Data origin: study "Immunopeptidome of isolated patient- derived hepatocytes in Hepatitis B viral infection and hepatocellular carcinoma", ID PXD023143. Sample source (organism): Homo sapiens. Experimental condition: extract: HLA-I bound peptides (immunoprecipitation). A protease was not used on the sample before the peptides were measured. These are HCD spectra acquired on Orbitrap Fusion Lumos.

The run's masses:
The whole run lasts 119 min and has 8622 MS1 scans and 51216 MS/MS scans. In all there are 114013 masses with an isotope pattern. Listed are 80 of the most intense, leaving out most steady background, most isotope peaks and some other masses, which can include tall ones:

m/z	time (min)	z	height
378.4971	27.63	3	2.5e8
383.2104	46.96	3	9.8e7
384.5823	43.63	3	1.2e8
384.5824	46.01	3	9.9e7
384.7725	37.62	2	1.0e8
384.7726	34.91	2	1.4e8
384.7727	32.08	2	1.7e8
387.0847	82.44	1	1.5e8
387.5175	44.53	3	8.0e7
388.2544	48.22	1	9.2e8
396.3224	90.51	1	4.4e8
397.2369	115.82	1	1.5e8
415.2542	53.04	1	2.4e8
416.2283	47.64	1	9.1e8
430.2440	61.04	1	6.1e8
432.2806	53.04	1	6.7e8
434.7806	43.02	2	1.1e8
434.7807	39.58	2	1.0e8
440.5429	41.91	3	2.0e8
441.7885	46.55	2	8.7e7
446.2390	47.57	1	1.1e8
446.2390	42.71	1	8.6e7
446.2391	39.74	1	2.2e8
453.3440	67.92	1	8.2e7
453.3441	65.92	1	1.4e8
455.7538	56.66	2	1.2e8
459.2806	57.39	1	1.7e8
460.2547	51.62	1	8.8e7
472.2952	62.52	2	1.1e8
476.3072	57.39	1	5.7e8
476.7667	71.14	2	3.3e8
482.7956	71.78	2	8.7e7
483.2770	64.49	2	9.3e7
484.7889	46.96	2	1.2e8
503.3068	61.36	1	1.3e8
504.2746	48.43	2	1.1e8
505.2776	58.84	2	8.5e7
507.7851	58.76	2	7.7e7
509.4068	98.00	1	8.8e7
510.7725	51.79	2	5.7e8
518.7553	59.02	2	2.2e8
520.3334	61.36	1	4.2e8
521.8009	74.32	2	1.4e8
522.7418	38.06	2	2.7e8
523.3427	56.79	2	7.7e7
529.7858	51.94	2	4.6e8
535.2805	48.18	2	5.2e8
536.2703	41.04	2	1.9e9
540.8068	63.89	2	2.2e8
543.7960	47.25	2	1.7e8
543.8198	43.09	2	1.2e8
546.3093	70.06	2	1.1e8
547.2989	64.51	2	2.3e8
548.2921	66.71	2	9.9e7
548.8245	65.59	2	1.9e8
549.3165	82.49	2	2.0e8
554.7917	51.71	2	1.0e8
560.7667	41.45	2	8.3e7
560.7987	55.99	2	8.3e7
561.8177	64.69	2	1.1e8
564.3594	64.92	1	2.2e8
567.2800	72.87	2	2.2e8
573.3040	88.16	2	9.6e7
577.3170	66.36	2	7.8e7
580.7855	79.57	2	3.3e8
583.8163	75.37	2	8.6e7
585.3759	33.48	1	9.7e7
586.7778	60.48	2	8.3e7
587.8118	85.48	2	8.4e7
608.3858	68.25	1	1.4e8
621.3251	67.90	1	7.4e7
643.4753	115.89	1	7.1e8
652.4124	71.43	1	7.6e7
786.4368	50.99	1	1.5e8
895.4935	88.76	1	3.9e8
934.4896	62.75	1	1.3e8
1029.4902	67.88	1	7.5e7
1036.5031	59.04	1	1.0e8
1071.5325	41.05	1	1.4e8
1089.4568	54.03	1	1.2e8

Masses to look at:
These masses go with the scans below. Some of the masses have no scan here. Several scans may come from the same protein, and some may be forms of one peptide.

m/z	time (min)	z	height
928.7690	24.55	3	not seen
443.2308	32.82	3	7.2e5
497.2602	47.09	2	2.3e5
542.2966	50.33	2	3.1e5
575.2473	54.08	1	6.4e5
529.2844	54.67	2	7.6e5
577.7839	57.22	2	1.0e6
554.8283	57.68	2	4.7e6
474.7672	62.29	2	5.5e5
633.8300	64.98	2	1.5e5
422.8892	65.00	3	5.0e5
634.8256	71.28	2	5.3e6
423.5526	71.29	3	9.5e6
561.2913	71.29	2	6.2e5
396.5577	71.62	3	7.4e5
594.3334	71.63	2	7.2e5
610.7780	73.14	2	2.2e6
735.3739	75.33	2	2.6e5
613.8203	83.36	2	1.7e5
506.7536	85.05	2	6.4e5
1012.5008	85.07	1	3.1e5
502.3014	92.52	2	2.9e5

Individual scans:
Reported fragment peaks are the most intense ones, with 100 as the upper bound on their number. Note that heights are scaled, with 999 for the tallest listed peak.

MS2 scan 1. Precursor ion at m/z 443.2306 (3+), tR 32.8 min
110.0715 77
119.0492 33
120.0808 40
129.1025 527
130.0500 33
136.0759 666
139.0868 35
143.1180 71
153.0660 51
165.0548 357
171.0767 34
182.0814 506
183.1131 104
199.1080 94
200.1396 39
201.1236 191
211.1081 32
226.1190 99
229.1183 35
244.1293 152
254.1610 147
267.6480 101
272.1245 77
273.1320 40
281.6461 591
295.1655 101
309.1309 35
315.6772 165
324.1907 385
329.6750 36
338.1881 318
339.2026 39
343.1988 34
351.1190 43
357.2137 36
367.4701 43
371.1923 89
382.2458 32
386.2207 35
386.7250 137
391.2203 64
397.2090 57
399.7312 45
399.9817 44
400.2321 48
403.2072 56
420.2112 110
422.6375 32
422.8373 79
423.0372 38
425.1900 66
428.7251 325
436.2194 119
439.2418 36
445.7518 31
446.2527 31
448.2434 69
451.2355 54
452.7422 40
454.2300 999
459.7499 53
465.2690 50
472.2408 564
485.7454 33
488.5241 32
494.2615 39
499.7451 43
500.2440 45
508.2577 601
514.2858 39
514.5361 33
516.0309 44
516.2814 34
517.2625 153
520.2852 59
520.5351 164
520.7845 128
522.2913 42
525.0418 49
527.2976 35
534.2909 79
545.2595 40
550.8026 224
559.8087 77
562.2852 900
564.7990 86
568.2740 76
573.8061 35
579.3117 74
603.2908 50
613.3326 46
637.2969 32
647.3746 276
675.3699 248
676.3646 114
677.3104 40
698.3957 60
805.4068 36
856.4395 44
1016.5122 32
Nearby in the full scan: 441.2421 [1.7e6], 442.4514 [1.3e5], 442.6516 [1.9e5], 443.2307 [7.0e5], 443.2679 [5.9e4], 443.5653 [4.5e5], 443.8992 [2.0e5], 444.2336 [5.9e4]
Ranked matches:
- EVKDPRHGNLY 0.99
Protein: Cation-independent mannose-6-phosphate receptor (IGF2R, P11717)
Labelled peaks: 182.08 is y1 | 295.17 is y2 | 603.29 is y5 | 856.44 is y7 | 428.73 is y7^2 | 229.12 is b2 | 357.21 is b3 | 472.24 is b4 | 517.26 is b9^2 | 573.81 is b10^2 | 420.21 is y7-NH3^2 | 211.11 is b2-H2O | 339.20 is b3-H2O | 454.23 is b4-H2O | 451.24 is b8-H2O^2 | 508.26 is b9-H2O^2 | 564.80 is b10-H2O^2 | 201.12 is a2 | 309.13 is internal-HGN | 343.20 is internal-VKD | 391.22 is internal-PRH | 448.24 is internal-PRHG | 562.29 is internal-PRHGN | 675.37 is internal-PRHGNL | 110.07 is Imm-H | 136.08 is Imm-Y

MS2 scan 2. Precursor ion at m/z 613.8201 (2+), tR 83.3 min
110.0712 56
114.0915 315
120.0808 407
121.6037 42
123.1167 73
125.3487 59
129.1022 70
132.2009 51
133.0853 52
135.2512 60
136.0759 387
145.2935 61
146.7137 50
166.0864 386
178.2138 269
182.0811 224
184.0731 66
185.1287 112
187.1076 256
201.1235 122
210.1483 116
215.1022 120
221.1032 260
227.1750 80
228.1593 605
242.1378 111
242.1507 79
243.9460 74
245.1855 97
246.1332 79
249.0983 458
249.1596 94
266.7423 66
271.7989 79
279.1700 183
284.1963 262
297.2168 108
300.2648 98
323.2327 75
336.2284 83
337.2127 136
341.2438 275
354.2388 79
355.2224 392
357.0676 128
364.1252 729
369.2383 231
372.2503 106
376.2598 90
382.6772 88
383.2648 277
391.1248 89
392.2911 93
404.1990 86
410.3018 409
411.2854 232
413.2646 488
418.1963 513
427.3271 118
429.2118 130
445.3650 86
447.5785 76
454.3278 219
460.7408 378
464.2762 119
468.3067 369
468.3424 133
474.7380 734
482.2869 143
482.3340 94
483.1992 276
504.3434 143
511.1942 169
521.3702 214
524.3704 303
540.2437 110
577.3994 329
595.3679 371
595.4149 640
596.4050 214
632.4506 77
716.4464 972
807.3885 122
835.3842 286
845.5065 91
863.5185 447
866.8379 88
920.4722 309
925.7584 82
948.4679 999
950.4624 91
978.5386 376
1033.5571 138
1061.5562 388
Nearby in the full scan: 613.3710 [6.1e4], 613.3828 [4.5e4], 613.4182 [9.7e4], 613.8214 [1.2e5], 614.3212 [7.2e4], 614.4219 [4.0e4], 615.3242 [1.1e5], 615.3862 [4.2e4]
Ranked matches:
- (pyro)-QHDFPRALIF 0.99
Protein: NEDD4-binding protein 2-like 1 (N4BP2L1, Q5TBK1)
Labelled peaks: 166.09 is y1 | 279.17 is y2 | 716.45 is y6 | 863.52 is y7 | 978.54 is y8 | 249.10 is b2 | 364.13 is b3 | 511.19 is b4 | 382.68 is b6^2 | 835.38 is b7 | 418.20 is b7^2 | 948.47 is b8 | 474.74 is b8^2 | 1061.56 is b9 | 221.10 is a2 | 483.20 is a4 | 807.39 is a7 | 920.47 is a8 | 1033.56 is a9 | 110.07 is Imm-H | 120.08 is Imm-F

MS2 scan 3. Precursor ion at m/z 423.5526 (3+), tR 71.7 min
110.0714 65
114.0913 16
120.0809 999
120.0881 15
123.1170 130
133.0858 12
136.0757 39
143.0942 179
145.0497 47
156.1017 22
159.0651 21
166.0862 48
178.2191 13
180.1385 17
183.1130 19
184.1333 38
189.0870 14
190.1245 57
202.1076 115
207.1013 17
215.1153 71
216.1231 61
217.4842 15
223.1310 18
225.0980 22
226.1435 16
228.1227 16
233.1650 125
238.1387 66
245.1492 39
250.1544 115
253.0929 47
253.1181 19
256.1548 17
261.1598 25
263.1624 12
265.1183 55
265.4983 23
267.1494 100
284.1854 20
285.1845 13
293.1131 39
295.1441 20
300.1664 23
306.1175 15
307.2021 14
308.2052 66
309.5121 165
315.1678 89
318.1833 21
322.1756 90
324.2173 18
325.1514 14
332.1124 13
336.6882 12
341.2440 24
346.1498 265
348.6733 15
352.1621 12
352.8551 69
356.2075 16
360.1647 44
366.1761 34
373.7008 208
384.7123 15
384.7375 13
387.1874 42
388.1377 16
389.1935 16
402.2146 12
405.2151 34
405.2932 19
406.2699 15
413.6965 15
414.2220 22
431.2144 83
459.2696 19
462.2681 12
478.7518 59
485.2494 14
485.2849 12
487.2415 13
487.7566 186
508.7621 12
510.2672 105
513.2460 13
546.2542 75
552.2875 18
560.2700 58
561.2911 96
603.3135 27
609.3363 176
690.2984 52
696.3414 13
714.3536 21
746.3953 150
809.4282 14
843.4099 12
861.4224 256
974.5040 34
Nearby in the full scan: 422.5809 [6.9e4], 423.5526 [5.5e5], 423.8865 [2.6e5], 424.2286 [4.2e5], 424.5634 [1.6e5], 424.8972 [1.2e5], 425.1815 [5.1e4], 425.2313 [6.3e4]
Ranked matches:
- FFLDHVRTSF 0.99
Protein: Unconventional myosin-Ic (MYO1C, O00159)
Labelled peaks: 166.09 is y1 | 253.12 is y2 | 510.27 is y4 | 609.34 is y5 | 746.40 is y6 | 373.70 is y6^2 | 861.42 is y7 | 431.21 is y7^2 | 974.50 is y8 | 487.76 is y8^2 | 561.29 is y9^2 | 295.14 is b2 | 552.29 is b9^2 | 843.41 is y7-H2O | 478.75 is y8-H2O^2 | 267.15 is a2 | 189.09 is internal-TS | 225.10 is internal-DH-CO | 233.17 is internal-FL-CO | 253.09 is internal-DH | 261.16 is internal-FL | 352.16 is internal-DHV | 366.18 is internal-LDH | 513.25 is internal-FLDH | 110.07 is Imm-H | 120.08 is Imm-F

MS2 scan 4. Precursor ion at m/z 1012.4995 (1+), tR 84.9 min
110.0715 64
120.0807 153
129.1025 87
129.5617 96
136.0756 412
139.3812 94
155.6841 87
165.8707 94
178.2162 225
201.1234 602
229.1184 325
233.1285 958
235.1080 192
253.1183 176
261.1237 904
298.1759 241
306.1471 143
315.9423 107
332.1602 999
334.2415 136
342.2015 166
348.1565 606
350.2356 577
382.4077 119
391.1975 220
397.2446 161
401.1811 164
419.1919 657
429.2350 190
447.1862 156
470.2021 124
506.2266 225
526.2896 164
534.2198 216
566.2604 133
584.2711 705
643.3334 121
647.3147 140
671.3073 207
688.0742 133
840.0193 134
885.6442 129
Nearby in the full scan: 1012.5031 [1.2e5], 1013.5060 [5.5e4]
Ranked matches:
- DLISPYASF 0.99
Protein: Arf-GAP with Rho-GAP domain, ANK repeat and PH domain-containing protein 3 (ARAP3, Q8WWN8)
Labelled peaks: 253.12 is y2 | 584.27 is y5 | 671.31 is y6 | 229.12 is b2 | 342.20 is b3 | 429.24 is b4 | 526.29 is b5 | 235.11 is y2-H2O | 306.15 is y3-H2O | 566.26 is y5-H2O | 201.12 is a2 | 298.18 is internal-ISP | 332.16 is internal-PYA | 348.16 is internal-SPY | 419.19 is internal-SPYA | 120.08 is Imm-F | 136.08 is Imm-Y

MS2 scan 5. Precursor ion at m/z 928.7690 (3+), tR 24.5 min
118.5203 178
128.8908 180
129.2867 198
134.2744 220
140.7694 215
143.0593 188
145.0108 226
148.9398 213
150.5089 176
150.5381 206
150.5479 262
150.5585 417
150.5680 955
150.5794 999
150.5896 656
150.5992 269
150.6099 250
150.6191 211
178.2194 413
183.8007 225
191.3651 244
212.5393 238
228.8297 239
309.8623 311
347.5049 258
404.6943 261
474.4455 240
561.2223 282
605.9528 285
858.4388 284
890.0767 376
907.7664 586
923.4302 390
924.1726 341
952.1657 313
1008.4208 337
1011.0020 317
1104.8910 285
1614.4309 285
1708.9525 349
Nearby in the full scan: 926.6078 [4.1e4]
Ranked matches: unassigned

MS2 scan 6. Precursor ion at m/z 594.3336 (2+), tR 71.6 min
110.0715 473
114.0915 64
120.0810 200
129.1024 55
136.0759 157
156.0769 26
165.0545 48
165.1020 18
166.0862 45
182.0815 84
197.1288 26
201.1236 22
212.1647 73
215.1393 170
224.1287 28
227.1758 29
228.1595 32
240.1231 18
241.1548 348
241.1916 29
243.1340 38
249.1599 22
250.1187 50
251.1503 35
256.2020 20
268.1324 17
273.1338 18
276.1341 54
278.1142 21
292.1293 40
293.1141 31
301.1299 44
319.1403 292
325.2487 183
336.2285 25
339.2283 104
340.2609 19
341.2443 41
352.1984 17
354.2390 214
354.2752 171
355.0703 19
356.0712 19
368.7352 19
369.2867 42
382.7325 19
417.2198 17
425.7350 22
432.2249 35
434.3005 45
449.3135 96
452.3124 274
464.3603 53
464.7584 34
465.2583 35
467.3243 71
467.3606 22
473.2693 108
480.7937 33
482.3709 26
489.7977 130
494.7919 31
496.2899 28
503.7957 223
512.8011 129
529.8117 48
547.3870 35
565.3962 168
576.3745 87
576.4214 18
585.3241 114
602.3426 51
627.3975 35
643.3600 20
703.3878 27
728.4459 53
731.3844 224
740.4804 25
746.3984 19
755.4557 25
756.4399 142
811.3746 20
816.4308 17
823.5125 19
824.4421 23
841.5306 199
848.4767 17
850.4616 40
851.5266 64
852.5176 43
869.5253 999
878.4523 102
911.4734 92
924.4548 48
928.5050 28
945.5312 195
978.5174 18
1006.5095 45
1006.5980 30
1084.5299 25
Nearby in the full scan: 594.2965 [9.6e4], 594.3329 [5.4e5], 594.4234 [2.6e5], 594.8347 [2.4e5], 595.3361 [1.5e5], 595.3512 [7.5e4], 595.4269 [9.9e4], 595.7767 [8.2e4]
Ranked matches:
- ELPRFILHY 0.99
Protein: PWWP domain-containing DNA repair factor 3B (PWWP3B, Q5H9M0)
Labelled peaks: 182.08 is y1 | 319.14 is y2 | 432.22 is y3 | 848.48 is y6 | 945.53 is y7 | 473.27 is y7^2 | 529.81 is y8^2 | 243.13 is b2 | 496.29 is b4 | 643.36 is b5 | 756.44 is b6 | 869.53 is b7 | 503.80 is b8^2 | 301.13 is y2-H2O | 928.51 is y7-NH3 | 464.76 is y7-NH3^2 | 494.79 is b8-H2O^2 | 215.14 is a2 | 728.45 is a6 | 841.53 is a7 | 585.32 is precursor-H2O^2 | 227.18 is internal-IL | 251.15 is internal-LH | 627.40 is internal-PRFIL | 110.07 is Imm-H | 120.08 is Imm-F | 136.08 is Imm-Y | 465.26 is y7-NH3^2+i

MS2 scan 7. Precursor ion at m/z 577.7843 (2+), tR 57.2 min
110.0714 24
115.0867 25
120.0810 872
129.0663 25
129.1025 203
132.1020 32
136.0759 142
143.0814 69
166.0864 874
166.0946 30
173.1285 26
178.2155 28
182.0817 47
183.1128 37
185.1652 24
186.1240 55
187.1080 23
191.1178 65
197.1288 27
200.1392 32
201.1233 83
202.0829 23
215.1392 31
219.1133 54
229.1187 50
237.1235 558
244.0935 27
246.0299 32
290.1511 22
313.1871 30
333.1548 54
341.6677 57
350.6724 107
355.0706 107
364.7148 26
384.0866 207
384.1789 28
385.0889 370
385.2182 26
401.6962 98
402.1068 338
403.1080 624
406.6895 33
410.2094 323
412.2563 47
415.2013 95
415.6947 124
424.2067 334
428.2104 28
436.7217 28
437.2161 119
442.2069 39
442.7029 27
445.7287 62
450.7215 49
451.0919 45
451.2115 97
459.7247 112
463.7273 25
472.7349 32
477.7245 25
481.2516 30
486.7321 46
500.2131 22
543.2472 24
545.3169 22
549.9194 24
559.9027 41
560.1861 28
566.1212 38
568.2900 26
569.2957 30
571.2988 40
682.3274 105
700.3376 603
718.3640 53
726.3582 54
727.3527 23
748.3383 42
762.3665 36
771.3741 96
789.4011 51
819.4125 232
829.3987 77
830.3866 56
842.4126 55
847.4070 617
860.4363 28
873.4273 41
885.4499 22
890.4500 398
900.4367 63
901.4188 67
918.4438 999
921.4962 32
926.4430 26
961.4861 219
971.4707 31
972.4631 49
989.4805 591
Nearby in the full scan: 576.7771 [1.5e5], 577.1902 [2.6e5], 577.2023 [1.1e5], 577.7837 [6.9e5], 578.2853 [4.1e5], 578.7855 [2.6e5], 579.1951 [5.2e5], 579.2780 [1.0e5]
Ranked matches:
- EVRNSNFAAF 0.99
Protein: Ras-related GTP-binding protein A (RRAGA, Q7L523) (or a close relative)
Labelled peaks: 166.09 is y1 | 237.12 is y2 | 926.44 is y8 | 463.73 is y8^2 | 229.12 is b2 | 385.22 is b3 | 700.34 is b6 | 350.67 is b6^2 | 847.41 is b7 | 424.21 is b7^2 | 918.44 is b8 | 459.72 is b8^2 | 989.48 is b9 | 219.11 is y2-H2O | 290.15 is y3-H2O | 437.22 is y4-H2O | 481.25 is b4-H2O | 568.29 is b5-H2O | 682.33 is b6-H2O | 341.67 is b6-H2O^2 | 829.40 is b7-H2O | 830.39 is b7-NH3 | 415.20 is b7-H2O^2 | 415.69 is b7-NH3^2 | 900.44 is b8-H2O | 901.42 is b8-NH3 | 450.72 is b8-H2O^2 | 451.21 is b8-NH3^2 | 971.47 is b9-H2O | 972.46 is b9-NH3 | 486.73 is b9-NH3^2 | 201.12 is a2 | 819.41 is a7 | 890.45 is a8 | 961.49 is a9 | 115.09 is internal-AA-CO | 143.08 is internal-AA | 202.08 is internal-NS | 333.15 is internal-NFA | 120.08 is Imm-F

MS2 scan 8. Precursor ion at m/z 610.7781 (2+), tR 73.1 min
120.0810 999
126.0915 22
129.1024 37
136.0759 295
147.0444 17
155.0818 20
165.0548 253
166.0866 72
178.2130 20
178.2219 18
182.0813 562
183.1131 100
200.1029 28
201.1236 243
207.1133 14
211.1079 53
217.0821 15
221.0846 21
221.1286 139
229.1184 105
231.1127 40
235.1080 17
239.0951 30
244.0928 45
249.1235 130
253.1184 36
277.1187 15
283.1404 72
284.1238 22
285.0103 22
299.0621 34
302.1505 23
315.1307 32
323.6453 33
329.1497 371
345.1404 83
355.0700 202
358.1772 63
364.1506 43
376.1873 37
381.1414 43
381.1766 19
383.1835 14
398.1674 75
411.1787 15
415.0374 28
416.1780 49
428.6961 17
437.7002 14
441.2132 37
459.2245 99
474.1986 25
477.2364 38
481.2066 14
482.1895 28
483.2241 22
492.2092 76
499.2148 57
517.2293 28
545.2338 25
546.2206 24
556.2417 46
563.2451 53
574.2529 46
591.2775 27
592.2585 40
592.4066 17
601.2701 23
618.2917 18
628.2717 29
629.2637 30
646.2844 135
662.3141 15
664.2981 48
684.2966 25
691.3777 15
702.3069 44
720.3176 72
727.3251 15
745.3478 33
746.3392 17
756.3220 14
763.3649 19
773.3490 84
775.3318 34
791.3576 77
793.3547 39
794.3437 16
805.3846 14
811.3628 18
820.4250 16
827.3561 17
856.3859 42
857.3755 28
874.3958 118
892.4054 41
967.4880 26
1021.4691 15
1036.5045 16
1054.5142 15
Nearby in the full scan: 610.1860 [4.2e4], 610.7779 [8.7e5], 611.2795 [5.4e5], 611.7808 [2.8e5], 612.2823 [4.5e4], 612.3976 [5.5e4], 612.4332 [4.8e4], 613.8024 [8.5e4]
Ranked matches:
- EVFTDQATFY 0.99
Protein: MAP kinase-interacting serine/threonine-protein kinase 1 (MKNK1, Q9BUB5)
Labelled peaks: 182.08 is y1 | 329.15 is y2 | 229.12 is b2 | 376.19 is b3 | 477.24 is b4 | 592.26 is b5 | 720.32 is b6 | 791.36 is b7 | 892.41 is b8 | 483.22 is y4-H2O | 827.36 is y7-H2O | 211.11 is b2-H2O | 358.18 is b3-H2O | 459.22 is b4-H2O | 574.25 is b5-H2O | 702.31 is b6-H2O | 773.35 is b7-H2O | 874.40 is b8-H2O | 1021.47 is b9-H2O | 201.12 is a2 | 763.36 is a7 | 200.10 is internal-QA | 217.08 is internal-TD | 221.13 is internal-FT-CO | 231.11 is internal-FT-H2O | 244.09 is internal-DQ | 249.12 is internal-FT | 315.13 is internal-DQA | 345.14 is internal-TDQ | 364.15 is internal-FTD | 416.18 is internal-TDQA | 492.21 is internal-FTDQ | 120.08 is Imm-F | 136.08 is Imm-Y

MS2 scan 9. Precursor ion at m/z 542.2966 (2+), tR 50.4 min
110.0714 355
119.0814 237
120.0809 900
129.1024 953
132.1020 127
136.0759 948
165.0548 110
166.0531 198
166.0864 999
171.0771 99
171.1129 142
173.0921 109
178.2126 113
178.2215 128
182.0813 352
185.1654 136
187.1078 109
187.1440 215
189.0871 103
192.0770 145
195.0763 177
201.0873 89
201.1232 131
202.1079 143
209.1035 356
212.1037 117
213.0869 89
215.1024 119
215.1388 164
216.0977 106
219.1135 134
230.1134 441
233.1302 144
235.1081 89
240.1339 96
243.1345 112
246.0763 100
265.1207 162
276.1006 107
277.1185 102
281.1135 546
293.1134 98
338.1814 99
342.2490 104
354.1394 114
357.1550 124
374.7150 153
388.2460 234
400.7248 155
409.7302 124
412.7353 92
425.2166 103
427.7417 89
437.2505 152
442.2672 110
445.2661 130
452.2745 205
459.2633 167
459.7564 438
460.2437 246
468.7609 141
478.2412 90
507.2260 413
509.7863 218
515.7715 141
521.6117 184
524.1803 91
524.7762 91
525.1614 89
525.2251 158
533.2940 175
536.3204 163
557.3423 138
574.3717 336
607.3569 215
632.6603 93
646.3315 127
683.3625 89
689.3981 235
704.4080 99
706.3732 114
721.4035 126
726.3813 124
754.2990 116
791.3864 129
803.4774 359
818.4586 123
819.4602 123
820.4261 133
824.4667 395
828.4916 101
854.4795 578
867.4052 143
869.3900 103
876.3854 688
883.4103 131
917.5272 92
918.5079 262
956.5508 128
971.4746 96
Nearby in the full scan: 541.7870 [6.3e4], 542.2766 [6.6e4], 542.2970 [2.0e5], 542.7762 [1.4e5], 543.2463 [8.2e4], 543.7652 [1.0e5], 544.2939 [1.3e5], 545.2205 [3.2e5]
Ranked matches:
- TQKKAFVDF 0.99
Protein: Inositol polyphosphate 5-phosphatase OCRL (OCRL, Q01968)
Labelled peaks: 166.09 is y1 | 281.11 is y2 | 726.38 is y6 | 854.48 is y7 | 427.74 is y7^2 | 230.11 is b2 | 557.34 is b5 | 704.41 is b6 | 803.48 is b7 | 918.51 is b8 | 459.76 is b8^2 | 212.10 is b2-H2O | 213.09 is b2-NH3 | 533.29 is precursor-H2O^2 | 120.08 is Imm-F
Likely also present: EAYNAVVRY/2 at m/z 542.78, with 182.08 is y1 | 201.09 is b2 | 338.18 is y2 | 437.25 is y3 | 536.32 is y4 | 607.36 is y5 | 721.40 is y6

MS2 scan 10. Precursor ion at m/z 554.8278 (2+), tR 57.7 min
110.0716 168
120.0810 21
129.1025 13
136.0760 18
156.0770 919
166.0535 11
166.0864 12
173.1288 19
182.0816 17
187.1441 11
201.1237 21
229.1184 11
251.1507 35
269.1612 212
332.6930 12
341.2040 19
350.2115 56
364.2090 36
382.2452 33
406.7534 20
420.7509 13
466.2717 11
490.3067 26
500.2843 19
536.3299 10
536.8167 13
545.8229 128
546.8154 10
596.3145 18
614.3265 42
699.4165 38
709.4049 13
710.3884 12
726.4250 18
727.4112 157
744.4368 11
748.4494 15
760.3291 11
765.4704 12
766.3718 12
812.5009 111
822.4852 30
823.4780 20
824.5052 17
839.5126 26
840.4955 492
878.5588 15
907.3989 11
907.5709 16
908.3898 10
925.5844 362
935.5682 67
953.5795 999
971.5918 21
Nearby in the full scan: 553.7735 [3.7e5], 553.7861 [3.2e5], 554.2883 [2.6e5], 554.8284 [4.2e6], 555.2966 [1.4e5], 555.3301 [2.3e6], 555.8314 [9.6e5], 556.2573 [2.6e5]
Ranked matches:
- ETIRNILLH 0.99
Protein: 2'-5'-oligoadenylate synthase 2 (OAS2, P29728)
Labelled peaks: 156.08 is y1 | 269.16 is y2 | 382.25 is y3 | 765.47 is y6 | 878.56 is y7 | 490.31 is y8^2 | 500.28 is b4 | 614.33 is b5 | 727.41 is b6 | 364.21 is b6^2 | 840.50 is b7 | 420.75 is b7^2 | 953.58 is b8 | 251.15 is y2-H2O | 748.45 is y6-NH3 | 596.31 is b5-H2O | 709.40 is b6-H2O | 710.39 is b6-NH3 | 822.49 is b7-H2O | 935.57 is b8-H2O | 699.42 is a6 | 812.50 is a7 | 925.58 is a8 | 545.82 is precursor-H2O^2 | 110.07 is Imm-H

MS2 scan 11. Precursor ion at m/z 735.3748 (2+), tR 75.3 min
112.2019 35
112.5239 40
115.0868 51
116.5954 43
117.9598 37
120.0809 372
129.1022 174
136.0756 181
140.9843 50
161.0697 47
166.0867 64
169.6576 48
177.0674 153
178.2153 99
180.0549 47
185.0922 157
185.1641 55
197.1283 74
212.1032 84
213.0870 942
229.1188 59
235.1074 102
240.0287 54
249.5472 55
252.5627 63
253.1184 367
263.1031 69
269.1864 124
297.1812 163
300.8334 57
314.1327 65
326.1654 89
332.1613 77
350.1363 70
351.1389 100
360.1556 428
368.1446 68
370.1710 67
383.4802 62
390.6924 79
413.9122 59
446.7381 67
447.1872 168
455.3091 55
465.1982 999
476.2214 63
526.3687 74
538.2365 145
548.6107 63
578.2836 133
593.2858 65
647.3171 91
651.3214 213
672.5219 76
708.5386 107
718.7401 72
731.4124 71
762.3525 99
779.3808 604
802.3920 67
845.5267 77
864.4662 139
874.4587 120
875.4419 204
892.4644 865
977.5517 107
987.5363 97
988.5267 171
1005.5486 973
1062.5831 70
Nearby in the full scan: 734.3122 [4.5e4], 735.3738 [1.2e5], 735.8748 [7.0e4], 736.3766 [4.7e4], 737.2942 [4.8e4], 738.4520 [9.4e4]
Ranked matches:
- HATNNLQIIPDFS 0.99
Protein: Rabankyrin-5 (ANKFY1, Q9P2R3)
Labelled peaks: 253.12 is y2 | 368.14 is y3 | 465.20 is y4 | 578.28 is y5 | 538.24 is b5 | 651.32 is b6 | 326.17 is b6^2 | 779.38 is b7 | 892.46 is b8 | 446.74 is b8^2 | 1005.55 is b9 | 235.11 is y2-H2O | 350.14 is y3-H2O | 447.19 is y4-H2O | 802.39 is y7-NH3 | 762.35 is b7-NH3 | 874.46 is b8-H2O | 875.44 is b8-NH3 | 987.54 is b9-H2O | 988.53 is b9-NH3 | 864.47 is a8 | 977.55 is a9 | 185.09 is internal-PD-CO | 213.09 is internal-PD | 263.10 is internal-DF | 360.16 is internal-PDF | 120.08 is Imm-F

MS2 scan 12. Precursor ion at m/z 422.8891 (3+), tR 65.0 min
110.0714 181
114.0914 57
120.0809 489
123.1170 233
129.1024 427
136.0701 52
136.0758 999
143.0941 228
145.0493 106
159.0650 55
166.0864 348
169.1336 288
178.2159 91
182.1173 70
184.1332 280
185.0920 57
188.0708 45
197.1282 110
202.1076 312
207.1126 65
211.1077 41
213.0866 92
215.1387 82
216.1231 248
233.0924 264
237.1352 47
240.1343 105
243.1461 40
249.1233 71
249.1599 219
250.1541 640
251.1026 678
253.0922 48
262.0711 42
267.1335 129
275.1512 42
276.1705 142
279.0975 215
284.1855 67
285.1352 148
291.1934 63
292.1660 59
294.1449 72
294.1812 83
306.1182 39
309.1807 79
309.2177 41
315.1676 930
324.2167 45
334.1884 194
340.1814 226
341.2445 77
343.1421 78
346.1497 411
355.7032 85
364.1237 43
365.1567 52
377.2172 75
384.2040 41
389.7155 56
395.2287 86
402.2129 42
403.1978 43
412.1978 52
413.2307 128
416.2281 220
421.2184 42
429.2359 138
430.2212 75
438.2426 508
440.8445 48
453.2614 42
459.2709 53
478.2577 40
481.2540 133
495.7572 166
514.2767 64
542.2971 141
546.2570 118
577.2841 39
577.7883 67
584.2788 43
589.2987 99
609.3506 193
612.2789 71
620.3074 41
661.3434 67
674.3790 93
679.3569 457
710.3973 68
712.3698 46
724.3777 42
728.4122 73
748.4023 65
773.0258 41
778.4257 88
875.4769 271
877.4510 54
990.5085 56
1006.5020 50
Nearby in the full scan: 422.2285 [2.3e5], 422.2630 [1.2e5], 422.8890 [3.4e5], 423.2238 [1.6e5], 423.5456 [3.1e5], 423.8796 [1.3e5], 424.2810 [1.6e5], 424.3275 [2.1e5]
Ranked matches:
- IYDPVHFKTF 0.99
Protein: Translocation protein SEC62 (SEC62, Q99442)
Labelled peaks: 166.09 is y1 | 267.13 is y2 | 395.23 is y3 | 542.30 is y4 | 679.36 is y5 | 340.18 is y5^2 | 778.43 is y6 | 389.72 is y6^2 | 875.48 is y7 | 438.24 is y7^2 | 990.51 is y8 | 495.76 is y8^2 | 577.28 is y9^2 | 249.12 is y2-H2O | 377.22 is y3-H2O | 661.34 is y5-H2O | 429.24 is y7-H2O^2 | 249.16 is a2 | 334.19 is internal-PVH | 384.20 is internal-VHF | 413.23 is internal-HFK | 481.25 is internal-PVHF | 514.28 is internal-HFKT | 609.35 is internal-PVHFK | 710.40 is internal-PVHFKT | 110.07 is Imm-H | 120.08 is Imm-F | 136.08 is Imm-Y

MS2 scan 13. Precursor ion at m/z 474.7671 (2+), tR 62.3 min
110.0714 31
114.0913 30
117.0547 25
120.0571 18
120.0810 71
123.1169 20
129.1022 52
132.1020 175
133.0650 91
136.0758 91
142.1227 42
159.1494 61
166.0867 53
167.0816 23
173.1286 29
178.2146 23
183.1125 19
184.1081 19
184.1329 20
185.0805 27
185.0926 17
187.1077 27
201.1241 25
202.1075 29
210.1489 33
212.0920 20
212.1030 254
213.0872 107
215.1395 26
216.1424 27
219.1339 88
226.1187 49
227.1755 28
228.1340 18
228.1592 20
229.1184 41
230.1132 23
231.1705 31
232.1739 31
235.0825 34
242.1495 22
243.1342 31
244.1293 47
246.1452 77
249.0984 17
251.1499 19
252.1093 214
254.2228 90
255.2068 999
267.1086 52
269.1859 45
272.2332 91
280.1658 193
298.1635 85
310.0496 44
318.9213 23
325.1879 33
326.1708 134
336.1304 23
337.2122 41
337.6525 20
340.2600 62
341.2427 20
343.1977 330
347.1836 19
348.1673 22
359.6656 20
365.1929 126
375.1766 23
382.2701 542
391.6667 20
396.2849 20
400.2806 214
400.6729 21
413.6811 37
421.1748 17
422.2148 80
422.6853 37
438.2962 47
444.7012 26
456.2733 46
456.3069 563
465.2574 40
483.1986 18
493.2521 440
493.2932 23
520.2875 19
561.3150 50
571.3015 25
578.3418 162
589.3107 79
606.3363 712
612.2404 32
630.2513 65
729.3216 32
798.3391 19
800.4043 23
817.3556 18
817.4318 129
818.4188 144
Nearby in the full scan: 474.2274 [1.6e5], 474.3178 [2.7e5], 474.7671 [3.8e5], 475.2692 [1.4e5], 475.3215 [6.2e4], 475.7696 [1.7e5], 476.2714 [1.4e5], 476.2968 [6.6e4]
Ranked matches:
- NHLGALPNI 0.99
Protein: Monoacylglycerol lipase ABHD2 (ABHD2, P08910)
Labelled peaks: 132.10 is y1 | 246.15 is y2 | 343.20 is y3 | 252.11 is b2 | 365.19 is b3 | 422.21 is b4 | 493.25 is b5 | 606.34 is b6 | 817.43 is b8 | 114.09 is y1-H2O | 228.13 is y2-H2O | 229.12 is y2-NH3 | 325.19 is y3-H2O | 326.17 is y3-NH3 | 235.08 is b2-NH3 | 347.18 is b3-H2O | 348.17 is b3-NH3 | 589.31 is b6-NH3 | 800.40 is b8-NH3 | 465.26 is a5 | 578.34 is a6 | 242.15 is internal-LGA | 110.07 is Imm-H

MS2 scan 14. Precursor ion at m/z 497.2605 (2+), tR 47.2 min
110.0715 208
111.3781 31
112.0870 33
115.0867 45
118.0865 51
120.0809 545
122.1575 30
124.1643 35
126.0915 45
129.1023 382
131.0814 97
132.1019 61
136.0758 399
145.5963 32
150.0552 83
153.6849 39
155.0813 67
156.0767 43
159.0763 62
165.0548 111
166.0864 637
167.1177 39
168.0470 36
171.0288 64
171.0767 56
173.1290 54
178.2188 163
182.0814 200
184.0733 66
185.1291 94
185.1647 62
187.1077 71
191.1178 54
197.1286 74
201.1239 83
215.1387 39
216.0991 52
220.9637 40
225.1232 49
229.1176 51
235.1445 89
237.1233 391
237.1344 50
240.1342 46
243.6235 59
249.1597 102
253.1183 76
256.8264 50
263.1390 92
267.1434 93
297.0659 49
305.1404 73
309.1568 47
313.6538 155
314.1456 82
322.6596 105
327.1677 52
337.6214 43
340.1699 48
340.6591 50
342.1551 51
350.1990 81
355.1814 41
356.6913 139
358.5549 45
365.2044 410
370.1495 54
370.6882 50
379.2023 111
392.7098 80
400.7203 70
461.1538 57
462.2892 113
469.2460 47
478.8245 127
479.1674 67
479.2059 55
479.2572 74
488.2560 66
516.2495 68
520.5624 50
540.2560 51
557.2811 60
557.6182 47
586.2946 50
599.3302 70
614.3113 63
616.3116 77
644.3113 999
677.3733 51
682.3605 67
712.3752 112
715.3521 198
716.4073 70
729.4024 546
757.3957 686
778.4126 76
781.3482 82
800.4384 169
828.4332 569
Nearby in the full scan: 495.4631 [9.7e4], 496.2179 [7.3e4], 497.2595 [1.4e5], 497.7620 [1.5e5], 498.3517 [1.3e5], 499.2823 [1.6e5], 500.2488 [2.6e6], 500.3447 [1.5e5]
Ranked matches:
- SQRGSQIAF 0.98
Protein: DBH-like monooxygenase protein 1 (MOXD1, Q6UVY6)
Labelled peaks: 166.09 is y1 | 237.12 is y2 | 216.10 is b2 | 516.25 is b5 | 644.31 is b6 | 322.66 is b6^2 | 757.40 is b7 | 379.20 is b7^2 | 828.43 is b8 | 313.65 is b6-H2O^2 | 314.15 is b6-NH3^2 | 370.69 is b7-NH3^2 | 729.40 is a7 | 800.44 is a8 | 488.26 is precursor-H2O^2 | 112.09 is Imm-R-NH3 | 120.08 is Imm-F

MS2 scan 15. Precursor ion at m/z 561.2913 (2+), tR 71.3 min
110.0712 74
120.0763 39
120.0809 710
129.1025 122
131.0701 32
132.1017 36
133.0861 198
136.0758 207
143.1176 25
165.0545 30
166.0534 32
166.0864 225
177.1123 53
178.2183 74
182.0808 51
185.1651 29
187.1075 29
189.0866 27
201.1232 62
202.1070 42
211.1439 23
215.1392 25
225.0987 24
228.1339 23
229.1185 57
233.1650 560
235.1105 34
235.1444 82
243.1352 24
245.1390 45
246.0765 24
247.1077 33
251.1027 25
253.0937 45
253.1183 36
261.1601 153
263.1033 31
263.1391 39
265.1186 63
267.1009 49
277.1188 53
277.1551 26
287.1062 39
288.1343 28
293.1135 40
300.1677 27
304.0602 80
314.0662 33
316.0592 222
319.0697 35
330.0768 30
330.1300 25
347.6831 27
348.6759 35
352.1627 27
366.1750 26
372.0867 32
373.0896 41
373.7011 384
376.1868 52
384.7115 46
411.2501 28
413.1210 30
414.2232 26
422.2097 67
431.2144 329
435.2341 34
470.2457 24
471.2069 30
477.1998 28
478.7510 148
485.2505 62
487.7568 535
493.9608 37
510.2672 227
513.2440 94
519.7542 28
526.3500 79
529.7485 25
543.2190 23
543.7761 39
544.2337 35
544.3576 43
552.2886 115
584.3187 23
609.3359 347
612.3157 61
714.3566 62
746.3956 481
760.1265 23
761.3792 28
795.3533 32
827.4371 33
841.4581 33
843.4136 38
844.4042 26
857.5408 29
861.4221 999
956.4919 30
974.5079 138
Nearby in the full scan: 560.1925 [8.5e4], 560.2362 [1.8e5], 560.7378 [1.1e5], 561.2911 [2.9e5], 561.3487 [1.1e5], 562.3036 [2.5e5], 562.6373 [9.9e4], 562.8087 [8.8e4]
Against scan 3, the neutral mass is about 147.07 Da lighter. The peaks in common include that scan's y4, y5, y6, y6^2, y7, y7^2, y8 and y8^2. Shifted by that mass, divided by the ion's charge: that scan's b9^2 to 478.75 (b8^2 here).
Ranked matches:
- FLDHVRTSF 0.99
Protein: Unconventional myosin-Ic (MYO1C, O00159)
Labelled peaks: 166.09 is y1 | 253.12 is y2 | 510.27 is y4 | 609.34 is y5 | 746.40 is y6 | 373.70 is y6^2 | 861.42 is y7 | 431.21 is y7^2 | 974.51 is y8 | 487.76 is y8^2 | 261.16 is b2 | 376.19 is b3 | 513.24 is b4 | 612.32 is b5 | 384.71 is b6^2 | 435.23 is b7^2 | 956.49 is b8 | 478.75 is b8^2 | 235.11 is y2-H2O | 843.41 is y7-H2O | 422.21 is y7-H2O^2 | 233.17 is a2 | 485.25 is a4 | 584.32 is a5 | 552.29 is precursor-H2O^2 | 189.09 is internal-TS | 201.12 is internal-LD-CO | 225.10 is internal-DH-CO | 229.12 is internal-LD | 253.09 is internal-DH | 352.16 is internal-DHV | 366.18 is internal-LDH | 110.07 is Imm-H | 120.08 is Imm-F

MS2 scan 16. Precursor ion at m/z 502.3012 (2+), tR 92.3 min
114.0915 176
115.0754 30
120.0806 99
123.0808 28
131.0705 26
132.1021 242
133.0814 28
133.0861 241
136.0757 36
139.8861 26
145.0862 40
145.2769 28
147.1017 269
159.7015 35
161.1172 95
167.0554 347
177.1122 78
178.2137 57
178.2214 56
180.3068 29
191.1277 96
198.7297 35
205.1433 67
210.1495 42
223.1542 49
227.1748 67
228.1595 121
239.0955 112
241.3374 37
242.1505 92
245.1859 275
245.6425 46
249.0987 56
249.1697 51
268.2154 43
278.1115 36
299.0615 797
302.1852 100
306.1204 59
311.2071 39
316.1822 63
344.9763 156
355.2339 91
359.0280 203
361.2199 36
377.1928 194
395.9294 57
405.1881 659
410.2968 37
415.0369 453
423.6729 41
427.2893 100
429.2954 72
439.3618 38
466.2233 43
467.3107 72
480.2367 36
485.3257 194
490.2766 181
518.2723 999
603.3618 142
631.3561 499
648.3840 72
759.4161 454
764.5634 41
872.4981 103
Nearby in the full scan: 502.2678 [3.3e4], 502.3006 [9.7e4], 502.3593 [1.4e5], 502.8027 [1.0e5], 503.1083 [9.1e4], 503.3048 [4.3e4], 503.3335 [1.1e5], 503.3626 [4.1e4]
Ranked matches:
- (pyro)-QHGVIIQLL 0.99
Protein: Rabankyrin-5 (ANKFY1, Q9P2R3)
Labelled peaks: 132.10 is y1 | 245.19 is y2 | 249.10 is b2 | 306.12 is b3 | 405.19 is b4 | 518.27 is b5 | 631.36 is b6 | 316.18 is b6^2 | 759.42 is b7 | 872.50 is b8 | 114.09 is y1-H2O | 227.17 is y2-H2O | 355.23 is y3-H2O | 377.19 is a4 | 490.28 is a5 | 603.36 is a6

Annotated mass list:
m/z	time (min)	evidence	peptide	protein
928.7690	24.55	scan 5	unassigned	-
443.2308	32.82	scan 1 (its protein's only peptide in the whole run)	EVKDPRHGNLY	IGF2R (rests on one peptide)
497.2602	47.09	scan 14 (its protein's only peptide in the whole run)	SQRGSQIAF	MOXD1 (rests on one peptide)
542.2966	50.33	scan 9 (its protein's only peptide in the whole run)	TQKKAFVDF	OCRL (rests on one peptide)
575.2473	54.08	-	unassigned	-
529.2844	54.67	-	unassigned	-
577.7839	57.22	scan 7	EVRNSNFAAF	RRAGA (or a close relative)
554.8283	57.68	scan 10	ETIRNILLH	OAS2
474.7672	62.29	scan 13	NHLGALPNI	ABHD2
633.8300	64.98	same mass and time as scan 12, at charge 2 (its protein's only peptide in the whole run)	IYDPVHFKTF	SEC62 (rests on one peptide)
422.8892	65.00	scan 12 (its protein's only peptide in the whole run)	IYDPVHFKTF	SEC62 (rests on one peptide)
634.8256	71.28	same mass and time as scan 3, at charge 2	FFLDHVRTSF	MYO1C
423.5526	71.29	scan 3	FFLDHVRTSF	MYO1C
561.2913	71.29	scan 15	FLDHVRTSF	MYO1C
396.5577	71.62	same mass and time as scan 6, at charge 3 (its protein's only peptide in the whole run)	ELPRFILHY	PWWP3B (rests on one peptide)
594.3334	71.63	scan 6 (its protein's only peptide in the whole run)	ELPRFILHY	PWWP3B (rests on one peptide)
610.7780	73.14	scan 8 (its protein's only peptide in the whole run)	EVFTDQATFY	MKNK1 (rests on one peptide)
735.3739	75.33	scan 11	HATNNLQIIPDFS	ANKFY1
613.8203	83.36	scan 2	(pyro)-QHDFPRALIF	N4BP2L1
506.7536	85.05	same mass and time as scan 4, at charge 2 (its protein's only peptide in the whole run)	DLISPYASF	ARAP3 (rests on one peptide)
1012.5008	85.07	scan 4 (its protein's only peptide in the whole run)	DLISPYASF	ARAP3 (rests on one peptide)
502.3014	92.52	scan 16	(pyro)-QHGVIIQLL	ANKFY1

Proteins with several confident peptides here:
- Scans 3 and 15: 2 peptides of Unconventional myosin-Ic (MYO1C, O00159). These scans cover residues 807-816 of its 1063 residues.
- Scans 11 and 16: 2 peptides of Rabankyrin-5 (ANKFY1, Q9P2R3). These scans cover residues 571-583 and 814-822 of its 1169 residues.